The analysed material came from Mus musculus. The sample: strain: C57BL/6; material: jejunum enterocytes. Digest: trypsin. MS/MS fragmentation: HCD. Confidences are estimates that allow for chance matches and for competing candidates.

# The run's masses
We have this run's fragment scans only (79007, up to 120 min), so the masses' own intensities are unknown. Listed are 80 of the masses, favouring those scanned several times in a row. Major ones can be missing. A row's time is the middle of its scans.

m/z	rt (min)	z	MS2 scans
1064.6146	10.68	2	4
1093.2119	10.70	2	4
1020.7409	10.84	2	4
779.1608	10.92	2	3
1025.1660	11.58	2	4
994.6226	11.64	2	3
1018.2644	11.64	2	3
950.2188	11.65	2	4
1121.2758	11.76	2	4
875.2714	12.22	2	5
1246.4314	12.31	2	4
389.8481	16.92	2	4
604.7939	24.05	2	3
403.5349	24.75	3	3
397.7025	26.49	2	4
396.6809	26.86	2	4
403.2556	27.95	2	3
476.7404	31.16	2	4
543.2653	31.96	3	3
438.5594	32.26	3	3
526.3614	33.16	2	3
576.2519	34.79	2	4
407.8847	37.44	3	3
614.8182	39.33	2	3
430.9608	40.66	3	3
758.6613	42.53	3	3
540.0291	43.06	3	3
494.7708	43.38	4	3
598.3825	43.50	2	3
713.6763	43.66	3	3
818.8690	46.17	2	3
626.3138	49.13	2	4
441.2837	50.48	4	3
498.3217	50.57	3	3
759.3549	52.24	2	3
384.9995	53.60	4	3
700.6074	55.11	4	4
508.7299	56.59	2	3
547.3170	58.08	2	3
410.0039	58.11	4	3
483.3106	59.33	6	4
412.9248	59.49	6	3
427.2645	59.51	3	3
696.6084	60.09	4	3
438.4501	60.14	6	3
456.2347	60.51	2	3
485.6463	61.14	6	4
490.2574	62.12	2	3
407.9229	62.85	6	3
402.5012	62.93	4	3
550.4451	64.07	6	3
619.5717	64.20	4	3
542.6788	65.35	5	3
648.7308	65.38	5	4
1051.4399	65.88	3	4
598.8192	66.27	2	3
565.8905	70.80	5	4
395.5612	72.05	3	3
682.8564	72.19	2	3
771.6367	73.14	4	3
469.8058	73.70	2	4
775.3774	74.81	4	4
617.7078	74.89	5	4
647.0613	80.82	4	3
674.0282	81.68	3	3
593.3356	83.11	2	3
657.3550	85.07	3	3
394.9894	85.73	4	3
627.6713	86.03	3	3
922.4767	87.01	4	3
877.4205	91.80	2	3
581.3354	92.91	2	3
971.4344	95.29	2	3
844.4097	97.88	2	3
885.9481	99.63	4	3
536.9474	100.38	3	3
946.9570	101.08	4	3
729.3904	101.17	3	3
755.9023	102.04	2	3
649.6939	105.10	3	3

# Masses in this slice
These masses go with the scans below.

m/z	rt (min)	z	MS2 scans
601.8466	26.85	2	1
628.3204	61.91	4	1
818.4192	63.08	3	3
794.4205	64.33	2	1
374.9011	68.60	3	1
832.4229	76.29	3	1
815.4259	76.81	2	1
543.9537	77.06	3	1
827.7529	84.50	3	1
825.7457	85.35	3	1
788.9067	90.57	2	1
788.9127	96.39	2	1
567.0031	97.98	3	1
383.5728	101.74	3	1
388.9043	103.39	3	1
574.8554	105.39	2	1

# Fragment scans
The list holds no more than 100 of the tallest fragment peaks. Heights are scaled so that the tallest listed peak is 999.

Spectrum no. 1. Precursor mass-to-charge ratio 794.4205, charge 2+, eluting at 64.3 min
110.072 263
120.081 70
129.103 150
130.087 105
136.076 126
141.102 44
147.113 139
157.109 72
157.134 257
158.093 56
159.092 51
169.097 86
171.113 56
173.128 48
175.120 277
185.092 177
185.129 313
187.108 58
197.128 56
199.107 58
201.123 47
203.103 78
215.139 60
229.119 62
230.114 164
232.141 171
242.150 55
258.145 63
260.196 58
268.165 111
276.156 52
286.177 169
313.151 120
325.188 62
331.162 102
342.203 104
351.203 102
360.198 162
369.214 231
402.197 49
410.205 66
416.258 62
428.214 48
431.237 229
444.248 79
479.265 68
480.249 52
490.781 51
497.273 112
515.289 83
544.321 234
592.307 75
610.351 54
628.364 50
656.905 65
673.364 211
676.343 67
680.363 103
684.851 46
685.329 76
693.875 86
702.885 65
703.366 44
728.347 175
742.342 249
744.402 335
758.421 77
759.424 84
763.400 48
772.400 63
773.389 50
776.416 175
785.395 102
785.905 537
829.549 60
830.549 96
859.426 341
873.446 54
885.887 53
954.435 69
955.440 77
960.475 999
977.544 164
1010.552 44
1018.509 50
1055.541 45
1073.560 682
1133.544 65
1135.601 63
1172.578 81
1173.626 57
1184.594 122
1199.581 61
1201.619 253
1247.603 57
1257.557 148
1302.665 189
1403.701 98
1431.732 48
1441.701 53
Match: ALTTQLTDAELAQGR
Probability correct: 0.99
Annotation: 157.109 = y1-H2O; 157.134 = a2; 158.093 = y1-NH3; 175.120 = y1; 185.092 = int TT-H2O; 185.129 = b2; 197.128 = int LT-H2O; 203.103 = int TT; 215.139 = int LT; 230.114 = int TQ; 232.141 = y2; 242.150 = int QL; 268.165 = b3-H2O; 286.177 = b3; 313.151 = int TTQ-H2O; 331.162 = int TTQ; 360.198 = y3; 369.214 = b4-H2O; 431.237 = y4; 444.248 = int LTTQ; 497.273 = b5-H2O; 515.289 = b5; 544.321 = y5; 592.307 = y11-H2O^2; 610.351 = b6-H2O; 628.364 = b6; 673.364 = y6; 744.402 = y7; 785.905 = precursor-NH3^2; 859.426 = y8; 960.475 = y9; 1055.541 = y10-H2O; 1073.560 = y10; 1184.594 = y11-NH3; 1201.619 = y11; 1302.665 = y12; 1403.701 = y13

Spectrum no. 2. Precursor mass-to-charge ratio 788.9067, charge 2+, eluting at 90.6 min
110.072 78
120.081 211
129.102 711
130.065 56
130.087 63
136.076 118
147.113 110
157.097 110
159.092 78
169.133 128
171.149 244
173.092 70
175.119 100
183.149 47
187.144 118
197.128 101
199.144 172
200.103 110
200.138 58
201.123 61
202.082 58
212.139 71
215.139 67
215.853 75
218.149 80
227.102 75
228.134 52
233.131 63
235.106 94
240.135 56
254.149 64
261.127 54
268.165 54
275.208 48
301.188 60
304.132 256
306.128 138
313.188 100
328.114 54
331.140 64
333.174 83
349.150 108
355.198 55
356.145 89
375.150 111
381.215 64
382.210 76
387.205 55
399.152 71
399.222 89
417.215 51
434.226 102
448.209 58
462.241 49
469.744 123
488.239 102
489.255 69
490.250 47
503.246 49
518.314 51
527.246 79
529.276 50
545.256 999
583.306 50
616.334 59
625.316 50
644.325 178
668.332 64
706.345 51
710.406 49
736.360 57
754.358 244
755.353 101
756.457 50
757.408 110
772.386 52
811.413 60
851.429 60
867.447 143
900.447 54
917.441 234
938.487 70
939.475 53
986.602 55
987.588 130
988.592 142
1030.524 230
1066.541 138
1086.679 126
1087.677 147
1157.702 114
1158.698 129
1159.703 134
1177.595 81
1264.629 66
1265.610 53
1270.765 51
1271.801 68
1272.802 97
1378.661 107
Match: VVNSFLC[Carbamidomethyl]LVPDDAK
Probability correct: 0.99
Annotation: 120.081 = Imm-F; 129.102 = y1-H2O; 130.087 = y1-NH3; 147.113 = y1; 171.149 = a2; 199.144 = b2; 200.138 = y2-H2O; 201.123 = y2-NH3; 218.149 = y2; 313.188 = b3; 328.114 = int PDD; 331.140 = int NSF-H2O; 333.174 = y3; 349.150 = int NSF; 382.210 = b4-H2O; 387.205 = int LC[Carbamidomethyl]L; 399.152 = int PDDA; 448.209 = y4; 527.246 = y5-H2O; 529.276 = b5-H2O; 545.256 = y5; 644.325 = y6; 757.408 = y7; 917.441 = y8; 1030.524 = y9; 1177.595 = y10; 1264.629 = y11; 1378.661 = y12

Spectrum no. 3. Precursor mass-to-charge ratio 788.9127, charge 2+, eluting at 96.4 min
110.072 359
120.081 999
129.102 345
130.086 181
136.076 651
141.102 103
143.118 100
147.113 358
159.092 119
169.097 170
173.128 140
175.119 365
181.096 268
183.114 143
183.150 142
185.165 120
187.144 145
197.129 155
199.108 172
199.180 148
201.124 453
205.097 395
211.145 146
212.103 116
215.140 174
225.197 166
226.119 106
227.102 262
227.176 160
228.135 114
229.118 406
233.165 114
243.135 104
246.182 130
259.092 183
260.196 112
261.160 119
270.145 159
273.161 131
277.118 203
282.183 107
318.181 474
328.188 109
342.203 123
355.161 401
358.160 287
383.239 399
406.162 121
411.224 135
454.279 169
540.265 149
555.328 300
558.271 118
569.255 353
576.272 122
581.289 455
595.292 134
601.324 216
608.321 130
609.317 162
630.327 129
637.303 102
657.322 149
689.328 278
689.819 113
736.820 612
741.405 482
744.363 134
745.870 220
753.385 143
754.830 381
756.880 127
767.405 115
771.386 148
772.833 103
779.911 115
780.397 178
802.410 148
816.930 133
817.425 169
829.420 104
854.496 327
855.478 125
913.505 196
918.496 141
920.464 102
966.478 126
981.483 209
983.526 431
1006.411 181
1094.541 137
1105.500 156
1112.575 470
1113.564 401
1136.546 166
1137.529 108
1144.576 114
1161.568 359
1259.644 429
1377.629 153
Match: FGLFEELWTAHVK
Probability correct: 0.99
Annotation: 110.072 = Imm-H; 120.081 = Imm-F; 129.102 = y1-H2O; 130.086 = y1-NH3; 147.113 = y1; 159.092 = Imm-W; 205.097 = b2; 246.182 = y2; 318.181 = b3; 383.239 = y3; 406.162 = int FEE; 454.279 = y4; 555.328 = y5; 630.327 = y10^2; 657.322 = b11-H2O^2; 741.405 = y6; 779.911 = precursor-H2O^2; 780.397 = precursor-NH3^2; 854.496 = y7; 983.526 = y8; 1112.575 = y9; 1259.644 = y10

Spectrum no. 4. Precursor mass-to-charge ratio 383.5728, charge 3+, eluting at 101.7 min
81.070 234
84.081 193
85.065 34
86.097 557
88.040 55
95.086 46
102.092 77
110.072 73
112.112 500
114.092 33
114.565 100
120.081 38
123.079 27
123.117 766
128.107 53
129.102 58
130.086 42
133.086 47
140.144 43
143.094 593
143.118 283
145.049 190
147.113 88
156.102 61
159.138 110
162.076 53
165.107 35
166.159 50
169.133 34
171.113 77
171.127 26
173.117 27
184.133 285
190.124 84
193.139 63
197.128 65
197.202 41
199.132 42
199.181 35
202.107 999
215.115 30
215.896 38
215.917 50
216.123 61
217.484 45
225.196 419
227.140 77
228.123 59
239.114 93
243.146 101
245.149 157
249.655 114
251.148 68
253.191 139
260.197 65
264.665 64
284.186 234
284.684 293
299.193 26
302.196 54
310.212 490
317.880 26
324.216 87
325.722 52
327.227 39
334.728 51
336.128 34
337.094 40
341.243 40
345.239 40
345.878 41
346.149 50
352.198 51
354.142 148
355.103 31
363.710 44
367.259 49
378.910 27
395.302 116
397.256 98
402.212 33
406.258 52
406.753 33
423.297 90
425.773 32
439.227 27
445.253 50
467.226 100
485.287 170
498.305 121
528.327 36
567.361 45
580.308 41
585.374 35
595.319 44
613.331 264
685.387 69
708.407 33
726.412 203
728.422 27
Match: [Delta:H(2)C(2)]-ILGLLDTHLK
Probability correct: 0.90
Annotation: 84.081 = Imm-K-NH3; 86.097 = Imm-L/I; 88.040 = Imm-D; 110.072 = Imm-H; 112.112 = a1; 129.102 = y1-H2O; 130.086 = y1-NH3; 147.113 = y1; 199.132 = y3^2; 225.196 = a2; 249.655 = y4^2; 253.191 = b2; 260.197 = y2; 310.212 = b3; 336.128 = int DTH-H2O; 352.198 = int THL; 354.142 = int DTH; 363.710 = y6^2; 395.302 = a4; 397.256 = y3; 423.297 = b4; 467.226 = int LDTH; 498.305 = y4; 595.319 = y5-H2O; 613.331 = y5; 708.407 = y6-H2O; 726.412 = y6

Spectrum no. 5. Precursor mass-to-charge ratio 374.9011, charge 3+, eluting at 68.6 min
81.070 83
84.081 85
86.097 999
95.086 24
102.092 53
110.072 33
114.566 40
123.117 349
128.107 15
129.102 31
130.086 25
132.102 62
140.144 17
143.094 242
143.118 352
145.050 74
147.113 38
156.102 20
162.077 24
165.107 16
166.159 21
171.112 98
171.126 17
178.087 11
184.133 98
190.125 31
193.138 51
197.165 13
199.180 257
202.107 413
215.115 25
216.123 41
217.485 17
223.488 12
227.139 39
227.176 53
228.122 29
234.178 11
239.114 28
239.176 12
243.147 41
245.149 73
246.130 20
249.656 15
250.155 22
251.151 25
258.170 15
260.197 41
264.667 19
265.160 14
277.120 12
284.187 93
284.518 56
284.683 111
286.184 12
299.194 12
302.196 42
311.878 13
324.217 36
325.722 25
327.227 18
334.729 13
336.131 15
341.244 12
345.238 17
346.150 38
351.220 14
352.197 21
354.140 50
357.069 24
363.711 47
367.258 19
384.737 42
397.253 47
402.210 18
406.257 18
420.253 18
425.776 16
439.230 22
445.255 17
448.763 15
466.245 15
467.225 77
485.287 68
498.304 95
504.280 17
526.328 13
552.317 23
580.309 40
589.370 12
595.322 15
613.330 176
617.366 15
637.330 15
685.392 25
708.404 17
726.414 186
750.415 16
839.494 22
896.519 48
Relative to scan 4, the neutral mass is about 26.02 Da lighter. Shared peaks include that scan's y1, y2, y3, y4, y4^2, y5, y6 and y6^2. Shifted by that mass: that scan's b2 to 227.176.
Match: ILGLLDTHLK
Probability correct: 0.99
Annotation: 84.081 = Imm-K-NH3; 86.097 = Imm-L/I; 110.072 = Imm-H; 129.102 = y1-H2O; 130.086 = y1-NH3; 147.113 = y1; 199.180 = a2; 227.176 = b2; 249.656 = y4^2; 260.197 = y2; 336.131 = int DTH-H2O; 352.197 = int THL; 354.140 = int DTH; 363.711 = y6^2; 397.253 = y3; 420.253 = y7^2; 448.763 = y8^2; 467.225 = int LDTH; 498.304 = y4; 595.322 = y5-H2O; 613.330 = y5; 708.404 = y6-H2O; 726.414 = y6; 839.494 = y7; 896.519 = y8

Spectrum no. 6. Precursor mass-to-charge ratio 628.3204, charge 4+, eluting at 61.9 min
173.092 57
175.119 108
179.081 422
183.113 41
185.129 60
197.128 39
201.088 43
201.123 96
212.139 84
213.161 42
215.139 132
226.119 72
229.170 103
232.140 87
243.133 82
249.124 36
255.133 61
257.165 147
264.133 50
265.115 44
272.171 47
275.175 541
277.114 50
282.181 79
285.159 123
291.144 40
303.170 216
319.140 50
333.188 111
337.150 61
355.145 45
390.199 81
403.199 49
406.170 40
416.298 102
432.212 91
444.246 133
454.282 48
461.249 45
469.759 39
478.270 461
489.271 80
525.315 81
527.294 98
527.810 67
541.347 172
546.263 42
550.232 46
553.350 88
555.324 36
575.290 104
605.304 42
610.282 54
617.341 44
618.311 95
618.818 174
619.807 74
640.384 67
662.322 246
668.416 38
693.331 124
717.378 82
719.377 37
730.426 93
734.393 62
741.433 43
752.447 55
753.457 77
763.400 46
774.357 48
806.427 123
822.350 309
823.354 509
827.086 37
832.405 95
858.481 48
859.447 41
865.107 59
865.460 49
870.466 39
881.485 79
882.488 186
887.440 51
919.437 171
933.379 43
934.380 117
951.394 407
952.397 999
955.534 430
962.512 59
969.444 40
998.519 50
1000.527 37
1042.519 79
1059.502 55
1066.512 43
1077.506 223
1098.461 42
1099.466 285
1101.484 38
Match: none found

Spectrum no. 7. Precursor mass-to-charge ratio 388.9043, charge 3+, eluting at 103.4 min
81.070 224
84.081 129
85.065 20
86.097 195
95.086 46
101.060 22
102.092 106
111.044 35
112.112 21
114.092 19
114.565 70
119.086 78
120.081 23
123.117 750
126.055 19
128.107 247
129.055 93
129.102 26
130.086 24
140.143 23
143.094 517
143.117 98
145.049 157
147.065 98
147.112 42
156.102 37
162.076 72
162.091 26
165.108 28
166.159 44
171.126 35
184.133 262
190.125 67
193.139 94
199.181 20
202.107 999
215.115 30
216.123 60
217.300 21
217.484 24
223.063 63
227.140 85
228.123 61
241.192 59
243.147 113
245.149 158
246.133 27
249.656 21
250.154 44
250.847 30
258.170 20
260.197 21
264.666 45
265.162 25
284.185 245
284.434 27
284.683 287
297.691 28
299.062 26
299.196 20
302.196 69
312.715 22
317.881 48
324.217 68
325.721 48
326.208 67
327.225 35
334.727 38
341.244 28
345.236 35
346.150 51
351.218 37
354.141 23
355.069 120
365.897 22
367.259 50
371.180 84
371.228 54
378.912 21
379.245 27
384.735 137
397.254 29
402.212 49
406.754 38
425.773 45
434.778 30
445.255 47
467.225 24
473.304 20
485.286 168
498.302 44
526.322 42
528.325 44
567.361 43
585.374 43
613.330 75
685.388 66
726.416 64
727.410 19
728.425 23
Match: [Acetyl]-ILGLLDTHLK
Probability correct: 0.40
Next best: other, probability 0.60
Annotation: 84.081 = Imm-K-NH3; 86.097 = Imm-L/I; 128.107 = a1; 129.102 = y1-H2O; 130.086 = y1-NH3; 147.112 = y1; 156.102 = b1; 241.192 = a2; 249.656 = y4^2; 260.197 = y2; 326.208 = b3; 379.245 = y3-H2O; 397.254 = y3; 498.302 = y4; 613.330 = y5; 726.416 = y6

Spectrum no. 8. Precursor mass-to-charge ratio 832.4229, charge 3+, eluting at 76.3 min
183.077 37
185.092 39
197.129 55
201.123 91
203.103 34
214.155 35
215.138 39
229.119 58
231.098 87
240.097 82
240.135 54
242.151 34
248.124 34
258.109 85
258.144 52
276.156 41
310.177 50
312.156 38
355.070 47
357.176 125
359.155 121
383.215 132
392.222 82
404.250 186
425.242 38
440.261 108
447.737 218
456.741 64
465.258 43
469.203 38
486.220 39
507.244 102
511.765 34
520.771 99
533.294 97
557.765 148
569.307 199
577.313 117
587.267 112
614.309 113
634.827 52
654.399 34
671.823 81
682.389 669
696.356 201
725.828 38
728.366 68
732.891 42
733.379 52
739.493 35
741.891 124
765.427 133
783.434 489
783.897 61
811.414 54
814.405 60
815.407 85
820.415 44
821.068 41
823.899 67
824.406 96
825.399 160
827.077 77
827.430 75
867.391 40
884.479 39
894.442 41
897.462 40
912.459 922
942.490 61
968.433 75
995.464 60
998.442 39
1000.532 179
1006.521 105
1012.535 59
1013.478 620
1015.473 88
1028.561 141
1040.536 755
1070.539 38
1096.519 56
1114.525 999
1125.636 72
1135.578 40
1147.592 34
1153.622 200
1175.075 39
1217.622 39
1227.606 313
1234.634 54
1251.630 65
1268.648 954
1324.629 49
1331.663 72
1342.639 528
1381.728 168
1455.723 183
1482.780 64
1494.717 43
Match: [Acetyl]-RIQEITEQLDITTSEYEKEK
Probability correct: 0.55
Next best: other, probability 0.45
Annotation: 185.092 = int TT-H2O; 197.129 = int IT-H2O; 201.123 = int LD-CO; 203.103 = int TT; 214.155 = int IQ-CO; 215.138 = int IT; 229.119 = int LD; 231.098 = int TE; 240.097 = int QE-H2O; 242.151 = int IQ; 258.109 = int QE; 258.144 = y2-H2O; 276.156 = y2; 357.176 = int QLD; 359.155 = int TEQ; 383.215 = b6-H2O^2; 392.222 = b6^2; 404.250 = y3; 440.261 = b3; 447.737 = b7-H2O^2; 456.741 = b7^2; 486.220 = int EQLD; 507.244 = y8^2; 511.765 = b8-H2O^2; 520.771 = b8^2; 533.294 = y4; 557.765 = y9^2; 569.307 = b4; 577.313 = b9^2; 614.309 = y10^2; 634.827 = b10^2; 671.823 = y11^2; 682.389 = b5; 696.356 = y5; 728.366 = y12^2; 732.891 = b12-H2O^2; 733.379 = b12-NH3^2; 741.891 = b12^2; 765.427 = b6-H2O; 783.434 = b6; 783.897 = b13-NH3^2; 825.399 = y6; 995.464 = y8-H2O; 1012.535 = a8; 1013.478 = y8; 1040.536 = b8; 1096.519 = y9-H2O; 1114.525 = y9; 1153.622 = b9; 1175.075 = b19^2; 1227.606 = y10; 1251.630 = b10-NH3; 1268.648 = b10; 1324.629 = y11-H2O; 1342.639 = y11; 1381.728 = b11; 1455.723 = y12; 1482.780 = b12

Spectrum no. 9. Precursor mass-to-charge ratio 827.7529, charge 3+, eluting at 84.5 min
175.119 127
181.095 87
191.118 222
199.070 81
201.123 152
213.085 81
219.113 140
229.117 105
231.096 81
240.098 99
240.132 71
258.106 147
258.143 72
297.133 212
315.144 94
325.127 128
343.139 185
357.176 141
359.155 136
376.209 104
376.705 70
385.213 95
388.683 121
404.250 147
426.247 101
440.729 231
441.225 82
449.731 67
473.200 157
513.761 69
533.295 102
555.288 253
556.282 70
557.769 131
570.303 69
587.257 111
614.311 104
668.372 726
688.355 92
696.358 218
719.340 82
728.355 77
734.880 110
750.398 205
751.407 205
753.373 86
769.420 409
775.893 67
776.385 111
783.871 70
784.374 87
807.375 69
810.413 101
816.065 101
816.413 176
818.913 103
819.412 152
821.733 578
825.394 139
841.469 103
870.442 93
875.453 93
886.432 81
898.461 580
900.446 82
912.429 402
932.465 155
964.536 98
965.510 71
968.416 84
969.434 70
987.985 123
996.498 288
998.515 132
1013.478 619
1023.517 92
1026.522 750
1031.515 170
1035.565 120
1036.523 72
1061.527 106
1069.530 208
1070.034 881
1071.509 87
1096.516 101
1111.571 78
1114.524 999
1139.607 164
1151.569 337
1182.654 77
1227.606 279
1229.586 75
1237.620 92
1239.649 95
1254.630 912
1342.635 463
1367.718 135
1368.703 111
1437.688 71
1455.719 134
Match: [Formyl]-RIQEITEQLDITTSEYEKEK
Probability correct: 0.60
Next best: other, probability 0.40
Annotation: 201.123 = int LD-CO; 213.085 = int TE-H2O; 229.117 = int LD; 231.096 = int TE; 240.098 = int QE-H2O; 258.106 = int QE; 258.143 = y2-H2O; 357.176 = int QLD; 359.155 = int TEQ; 376.209 = b6-H2O^2; 376.705 = b6-NH3^2; 385.213 = b6^2; 404.250 = y3; 426.247 = b3; 440.729 = b7-H2O^2; 441.225 = b7-NH3^2; 449.731 = b7^2; 513.761 = b8^2; 533.295 = y4; 555.288 = b4; 557.769 = y9^2; 570.303 = b9^2; 614.311 = y10^2; 668.372 = b5; 696.358 = y5; 728.355 = y12^2; 734.880 = b12^2; 751.407 = b6-H2O; 769.420 = b6; 783.871 = y13-NH3^2; 784.374 = y13-NH3^2 M+1; 825.394 = y6; 898.461 = b7; 912.429 = y7; 1013.478 = y8; 1026.522 = b8; 1096.516 = y9-H2O; 1114.524 = y9; 1139.607 = b9; 1227.606 = y10; 1237.620 = b10-NH3; 1254.630 = b10; 1342.635 = y11; 1367.718 = b11; 1455.719 = y12

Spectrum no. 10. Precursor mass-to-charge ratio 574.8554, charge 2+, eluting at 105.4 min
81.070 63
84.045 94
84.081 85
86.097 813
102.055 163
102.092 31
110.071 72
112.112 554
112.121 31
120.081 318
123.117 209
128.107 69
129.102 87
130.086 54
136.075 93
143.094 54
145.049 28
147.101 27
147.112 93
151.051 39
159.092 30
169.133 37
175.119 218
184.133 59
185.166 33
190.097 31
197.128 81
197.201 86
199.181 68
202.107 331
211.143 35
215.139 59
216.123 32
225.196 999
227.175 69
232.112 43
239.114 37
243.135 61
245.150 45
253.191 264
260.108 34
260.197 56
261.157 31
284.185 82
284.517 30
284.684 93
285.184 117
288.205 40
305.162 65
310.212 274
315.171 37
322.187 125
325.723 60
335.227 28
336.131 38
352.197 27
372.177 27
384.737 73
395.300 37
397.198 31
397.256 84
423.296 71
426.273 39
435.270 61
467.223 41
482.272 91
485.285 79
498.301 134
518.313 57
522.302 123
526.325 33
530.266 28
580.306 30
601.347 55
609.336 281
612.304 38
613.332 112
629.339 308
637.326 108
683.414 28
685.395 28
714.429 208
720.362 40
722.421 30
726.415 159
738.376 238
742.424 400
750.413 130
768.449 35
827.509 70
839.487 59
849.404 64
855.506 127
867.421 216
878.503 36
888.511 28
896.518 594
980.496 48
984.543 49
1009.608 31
The same neutral mass as scan 4, at another charge, but 4 min later. Shared peaks include scan 4's b3, b4, y1, y2, y3, y4, y5 and y6.
Match: [Delta:H(2)C(2)]-ILGLLDTHLK
Probability correct: 0.70
Next best: other, probability 0.30
Annotation: 84.081 = Imm-K-NH3; 86.097 = Imm-L/I; 110.071 = Imm-H; 112.112 = a1; 129.102 = y1-H2O; 130.086 = y1-NH3; 147.112 = y1; 225.196 = a2; 253.191 = b2; 260.197 = y2; 310.212 = b3; 352.197 = int THL; 395.300 = a4; 397.256 = y3; 423.296 = b4; 467.223 = int LDTH; 498.301 = y4; 613.332 = y5; 726.415 = y6; 839.487 = y7; 878.503 = y8-H2O; 896.518 = y8; 1009.608 = y9

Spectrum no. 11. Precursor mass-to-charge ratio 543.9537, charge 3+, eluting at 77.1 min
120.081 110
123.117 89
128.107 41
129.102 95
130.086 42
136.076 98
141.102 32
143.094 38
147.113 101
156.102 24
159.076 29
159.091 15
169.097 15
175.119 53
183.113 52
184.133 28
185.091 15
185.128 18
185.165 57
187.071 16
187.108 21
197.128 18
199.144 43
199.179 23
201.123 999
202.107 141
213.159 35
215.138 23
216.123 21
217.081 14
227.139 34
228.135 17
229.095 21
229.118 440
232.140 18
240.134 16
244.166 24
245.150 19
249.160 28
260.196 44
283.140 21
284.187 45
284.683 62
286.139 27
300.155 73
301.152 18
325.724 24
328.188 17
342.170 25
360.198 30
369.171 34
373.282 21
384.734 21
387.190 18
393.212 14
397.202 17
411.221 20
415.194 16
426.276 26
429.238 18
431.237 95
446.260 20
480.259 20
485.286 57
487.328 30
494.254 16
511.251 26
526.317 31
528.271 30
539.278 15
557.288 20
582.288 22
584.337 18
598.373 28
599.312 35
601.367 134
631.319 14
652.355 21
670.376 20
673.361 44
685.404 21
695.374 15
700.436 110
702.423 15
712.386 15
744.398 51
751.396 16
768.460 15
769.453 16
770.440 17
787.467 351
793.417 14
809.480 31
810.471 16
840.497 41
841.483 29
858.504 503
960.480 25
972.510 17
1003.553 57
Match: [Acetyl]-ALTTQLTDAELAQGR
Probability correct: 0.40
Next best: other, probability 0.60
Annotation: 175.119 = y1; 199.144 = a2; 216.123 = y4^2; 227.139 = b2; 232.140 = y2; 328.188 = b3; 360.198 = y3; 411.221 = b4-H2O; 429.238 = b4; 431.237 = y4; 528.271 = y10-H2O^2; 539.278 = b5-H2O; 557.288 = b5; 652.355 = b6-H2O; 670.376 = b6; 673.361 = y6; 744.398 = y7; 960.480 = y9

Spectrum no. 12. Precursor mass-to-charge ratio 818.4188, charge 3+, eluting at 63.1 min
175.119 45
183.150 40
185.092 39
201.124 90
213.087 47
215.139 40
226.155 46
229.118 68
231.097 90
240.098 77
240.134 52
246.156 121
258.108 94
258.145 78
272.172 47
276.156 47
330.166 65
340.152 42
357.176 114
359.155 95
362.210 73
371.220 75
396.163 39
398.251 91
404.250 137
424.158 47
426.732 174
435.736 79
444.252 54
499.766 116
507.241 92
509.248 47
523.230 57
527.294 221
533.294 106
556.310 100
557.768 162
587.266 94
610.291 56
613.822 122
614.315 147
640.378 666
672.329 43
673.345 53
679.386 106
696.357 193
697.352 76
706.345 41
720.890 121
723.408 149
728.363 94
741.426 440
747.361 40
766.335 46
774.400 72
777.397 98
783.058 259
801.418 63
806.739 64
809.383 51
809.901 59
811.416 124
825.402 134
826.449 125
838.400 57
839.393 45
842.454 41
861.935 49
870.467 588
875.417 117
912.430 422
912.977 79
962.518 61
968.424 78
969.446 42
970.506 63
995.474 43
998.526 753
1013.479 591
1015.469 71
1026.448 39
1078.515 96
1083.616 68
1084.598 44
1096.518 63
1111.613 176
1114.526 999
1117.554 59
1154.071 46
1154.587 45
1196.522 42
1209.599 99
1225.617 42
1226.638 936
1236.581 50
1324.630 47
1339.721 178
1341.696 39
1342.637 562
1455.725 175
Match: RIQEITEQLDITTSEYEKEK
Probability correct: 0.99
Annotation: 201.124 = int LD-CO; 213.087 = int TE-H2O; 215.139 = int IT; 229.118 = int LD; 231.097 = int TE; 240.098 = int QE-H2O; 258.108 = int QE; 258.145 = y2-H2O; 276.156 = y2; 330.166 = int DIT; 357.176 = int QLD; 359.155 = int TEQ; 362.210 = b6-H2O^2; 371.220 = b6^2; 398.251 = b3; 404.250 = y3; 426.732 = b7-H2O^2; 435.736 = b7^2; 499.766 = b8^2; 507.241 = y8^2; 527.294 = b4; 533.294 = y4; 556.310 = b9^2; 557.768 = y9^2; 613.822 = b10^2; 614.315 = y10^2; 640.378 = b5; 696.357 = y5; 720.890 = b12^2; 728.363 = y12^2; 741.426 = b6; 825.402 = y6; 870.467 = b7; 912.430 = y7; 995.474 = y8-H2O; 998.526 = b8; 1013.479 = y8; 1083.616 = a9; 1096.518 = y9-H2O; 1111.613 = b9; 1114.526 = y9; 1154.071 = b19^2; 1226.638 = b10; 1324.630 = y11-H2O; 1339.721 = b11; 1342.637 = y11; 1455.725 = y12

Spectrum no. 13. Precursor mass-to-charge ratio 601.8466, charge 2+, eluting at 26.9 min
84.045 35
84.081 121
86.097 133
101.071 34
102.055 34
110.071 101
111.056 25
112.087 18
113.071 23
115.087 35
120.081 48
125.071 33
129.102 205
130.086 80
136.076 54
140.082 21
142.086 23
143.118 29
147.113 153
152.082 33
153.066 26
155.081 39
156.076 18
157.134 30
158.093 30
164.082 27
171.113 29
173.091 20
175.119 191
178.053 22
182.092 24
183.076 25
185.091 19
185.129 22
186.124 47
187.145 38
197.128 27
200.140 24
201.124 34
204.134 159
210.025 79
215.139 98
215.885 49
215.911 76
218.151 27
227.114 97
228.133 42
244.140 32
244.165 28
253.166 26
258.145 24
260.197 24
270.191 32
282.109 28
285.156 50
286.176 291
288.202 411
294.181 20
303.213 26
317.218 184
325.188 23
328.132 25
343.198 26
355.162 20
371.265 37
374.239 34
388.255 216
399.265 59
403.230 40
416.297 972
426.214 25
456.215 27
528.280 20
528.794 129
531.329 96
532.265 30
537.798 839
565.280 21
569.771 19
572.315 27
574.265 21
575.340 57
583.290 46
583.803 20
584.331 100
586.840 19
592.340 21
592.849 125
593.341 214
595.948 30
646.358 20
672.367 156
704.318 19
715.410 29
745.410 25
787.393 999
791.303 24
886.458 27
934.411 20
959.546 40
Match: SRLTVDDIRK
Probability correct: 0.99
Annotation: 84.081 = Imm-K-NH3; 86.097 = Imm-L/I; 112.087 = Imm-R-NH3; 129.102 = y1-H2O; 130.086 = y1-NH3; 147.113 = y1; 227.114 = b2-NH3; 244.140 = b2; 303.213 = y2; 399.265 = y3-NH3; 416.297 = y3; 528.794 = b9^2; 531.329 = y4; 592.849 = precursor-H2O^2; 593.341 = precursor-NH3^2; 646.358 = y5; 672.367 = b6; 745.410 = y6; 787.393 = b7; 959.546 = y8

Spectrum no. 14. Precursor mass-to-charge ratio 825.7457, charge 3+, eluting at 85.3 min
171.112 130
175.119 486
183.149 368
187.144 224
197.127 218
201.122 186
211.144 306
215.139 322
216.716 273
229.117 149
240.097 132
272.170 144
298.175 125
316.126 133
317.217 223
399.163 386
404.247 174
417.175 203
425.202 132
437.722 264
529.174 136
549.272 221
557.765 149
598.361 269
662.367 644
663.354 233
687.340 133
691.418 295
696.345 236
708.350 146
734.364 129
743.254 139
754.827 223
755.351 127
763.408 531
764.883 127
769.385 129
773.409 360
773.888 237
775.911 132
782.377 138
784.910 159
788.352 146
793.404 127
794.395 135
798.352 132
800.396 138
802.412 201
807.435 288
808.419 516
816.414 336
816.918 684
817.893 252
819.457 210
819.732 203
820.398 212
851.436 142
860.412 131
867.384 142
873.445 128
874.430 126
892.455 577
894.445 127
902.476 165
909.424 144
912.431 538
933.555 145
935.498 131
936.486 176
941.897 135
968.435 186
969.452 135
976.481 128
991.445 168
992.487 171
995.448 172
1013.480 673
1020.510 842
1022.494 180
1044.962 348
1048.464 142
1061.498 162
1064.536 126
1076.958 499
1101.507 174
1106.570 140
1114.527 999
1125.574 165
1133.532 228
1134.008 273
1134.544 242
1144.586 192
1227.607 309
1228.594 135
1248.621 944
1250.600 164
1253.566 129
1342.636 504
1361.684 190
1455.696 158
Relative to scan 12, this peptide measures about 21.98 Da heavier. Recurring here: scan 12's y3, y7, y8, y9, y9^2 and y11. Moved by the same mass: that scan's b4 to 549.272, b5 to 662.367, b6 to 763.408, b7 to 892.455, b8 to 1020.510.
Match: RIQEITEQLDITTSEYEKEK with a sodium ion in place of a proton (+21.982 Da) (unlocalised)
Probability correct: 0.90
Annotation: 404.247 = y3; 437.722 = b7-H2O^2; 549.272 = b4; 557.765 = y9^2; 662.367 = b5; 763.408 = b6; 773.409 = b13-H2O^2; 773.888 = b13-NH3^2; 816.918 = b14-H2O^2; 819.732 = precursor-H2O^3; 874.430 = b7-H2O; 892.455 = b7; 912.431 = y7; 1013.480 = y8; 1020.510 = b8; 1114.527 = y9; 1227.607 = y10; 1248.621 = b10; 1342.636 = y11; 1361.684 = b11

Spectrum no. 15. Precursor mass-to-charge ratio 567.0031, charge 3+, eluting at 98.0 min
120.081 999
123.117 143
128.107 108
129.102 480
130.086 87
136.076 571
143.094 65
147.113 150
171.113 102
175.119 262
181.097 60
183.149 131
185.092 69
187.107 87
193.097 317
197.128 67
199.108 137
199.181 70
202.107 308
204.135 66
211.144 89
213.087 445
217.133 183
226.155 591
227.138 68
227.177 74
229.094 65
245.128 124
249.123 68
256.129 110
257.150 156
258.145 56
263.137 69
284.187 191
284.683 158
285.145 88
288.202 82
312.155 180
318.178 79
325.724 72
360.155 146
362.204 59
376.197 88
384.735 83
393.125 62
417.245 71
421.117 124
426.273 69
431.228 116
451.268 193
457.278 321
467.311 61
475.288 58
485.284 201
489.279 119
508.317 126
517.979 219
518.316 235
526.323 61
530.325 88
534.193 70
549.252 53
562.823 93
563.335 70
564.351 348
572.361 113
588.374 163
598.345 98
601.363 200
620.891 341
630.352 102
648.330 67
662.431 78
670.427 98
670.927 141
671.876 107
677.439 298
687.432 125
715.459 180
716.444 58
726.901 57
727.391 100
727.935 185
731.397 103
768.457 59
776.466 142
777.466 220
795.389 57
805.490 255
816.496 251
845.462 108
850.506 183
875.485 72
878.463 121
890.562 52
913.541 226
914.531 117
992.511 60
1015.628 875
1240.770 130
Match: FPDVPKPLQILYIR
Probability correct: 0.99
Annotation: 120.081 = Imm-F; 136.076 = Imm-Y; 175.119 = y1; 217.133 = a2; 245.128 = b2; 288.202 = y2; 312.155 = int PDV; 360.155 = b3; 451.268 = y3; 508.317 = y8^2; 517.979 = y13^3; 518.316 = y13^3 M+1; 564.351 = y4; 572.361 = y9^2; 620.891 = y10^2; 670.427 = y11^2; 670.927 = y11^2 M+1; 677.439 = y5; 727.935 = y12^2; 776.466 = y13^2; 805.490 = y6; 1015.628 = y8; 1240.770 = y10

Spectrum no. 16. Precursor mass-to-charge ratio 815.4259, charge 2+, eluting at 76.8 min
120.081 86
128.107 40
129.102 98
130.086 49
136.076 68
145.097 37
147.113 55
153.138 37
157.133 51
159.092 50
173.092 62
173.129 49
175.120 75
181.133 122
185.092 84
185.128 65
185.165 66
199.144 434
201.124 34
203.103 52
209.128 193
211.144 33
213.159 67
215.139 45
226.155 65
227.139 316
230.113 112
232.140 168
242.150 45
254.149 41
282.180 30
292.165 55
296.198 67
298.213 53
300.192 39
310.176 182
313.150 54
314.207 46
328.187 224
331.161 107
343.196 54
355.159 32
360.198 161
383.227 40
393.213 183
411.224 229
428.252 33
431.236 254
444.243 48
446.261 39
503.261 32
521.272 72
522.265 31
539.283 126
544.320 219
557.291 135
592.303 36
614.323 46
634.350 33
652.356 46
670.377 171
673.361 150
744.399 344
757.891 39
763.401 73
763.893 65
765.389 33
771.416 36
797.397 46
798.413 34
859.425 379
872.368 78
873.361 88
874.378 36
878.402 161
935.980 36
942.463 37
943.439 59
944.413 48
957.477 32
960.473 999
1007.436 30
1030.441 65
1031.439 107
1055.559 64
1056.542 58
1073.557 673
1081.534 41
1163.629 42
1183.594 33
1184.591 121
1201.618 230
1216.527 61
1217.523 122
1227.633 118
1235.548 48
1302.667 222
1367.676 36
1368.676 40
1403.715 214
Compared with scan 1, this peptide measures about 42.01 Da heavier. Shared peaks include that scan's y6, y7, y8, y9, y10, y11, y12 and y13. Moved by the same mass: that scan's b2 to 227.139, b3 to 328.187, b5 to 557.291, b6 to 670.377.
Match: [Acetyl]-ALTTQLTDAELAQGR
Probability correct: 0.85
Next best: other, probability 0.15
Annotation: 157.133 = int LA-CO; 175.120 = y1; 185.092 = int TT-H2O; 185.128 = int LA; 199.144 = a2; 203.103 = int TT; 209.128 = b2-H2O; 215.139 = int LT; 227.139 = b2; 230.113 = int TQ; 232.140 = y2; 242.150 = int QL; 300.192 = a3; 310.176 = b3-H2O; 313.150 = int TTQ-H2O; 328.187 = b3; 331.161 = int TTQ; 343.196 = int TQL; 360.198 = y3; 411.224 = b4-H2O; 431.236 = y4; 444.243 = int LTTQ; 539.283 = b5-H2O; 544.320 = y5; 557.291 = b5; 592.303 = y11-H2O^2; 670.377 = b6; 673.361 = y6; 744.399 = y7; 771.416 = b7; 859.425 = y8; 942.463 = y9-H2O; 943.439 = y9-NH3; 957.477 = b9; 960.473 = y9; 1056.542 = y10-NH3; 1073.557 = y10; 1183.594 = y11-H2O; 1184.591 = y11-NH3; 1201.618 = y11; 1302.667 = y12; 1403.715 = y13

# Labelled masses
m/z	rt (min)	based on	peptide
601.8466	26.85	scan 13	SRLTVDDIRK
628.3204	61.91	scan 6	unassigned
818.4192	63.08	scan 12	RIQEITEQLDITTSEYEKEK
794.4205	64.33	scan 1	ALTTQLTDAELAQGR
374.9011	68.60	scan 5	ILGLLDTHLK
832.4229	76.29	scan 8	[Acetyl]-RIQEITEQLDITTSEYEKEK (uncertain)
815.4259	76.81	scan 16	[Acetyl]-ALTTQLTDAELAQGR
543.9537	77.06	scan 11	[Acetyl]-ALTTQLTDAELAQGR (only a guess)
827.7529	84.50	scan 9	[Formyl]-RIQEITEQLDITTSEYEKEK (uncertain)
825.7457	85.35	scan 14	RIQEITEQLDITTSEYEKEK and a sodium ion in place of a proton (+21.982 Da), position not fixed by the fragments
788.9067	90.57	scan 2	VVNSFLC[Carbamidomethyl]LVPDDAK
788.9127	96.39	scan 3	FGLFEELWTAHVK
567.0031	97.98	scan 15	FPDVPKPLQILYIR
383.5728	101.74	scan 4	[Delta:H(2)C(2)]-ILGLLDTHLK
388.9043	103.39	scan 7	[Acetyl]-ILGLLDTHLK (only a guess)
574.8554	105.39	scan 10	[Delta:H(2)C(2)]-ILGLLDTHLK (uncertain)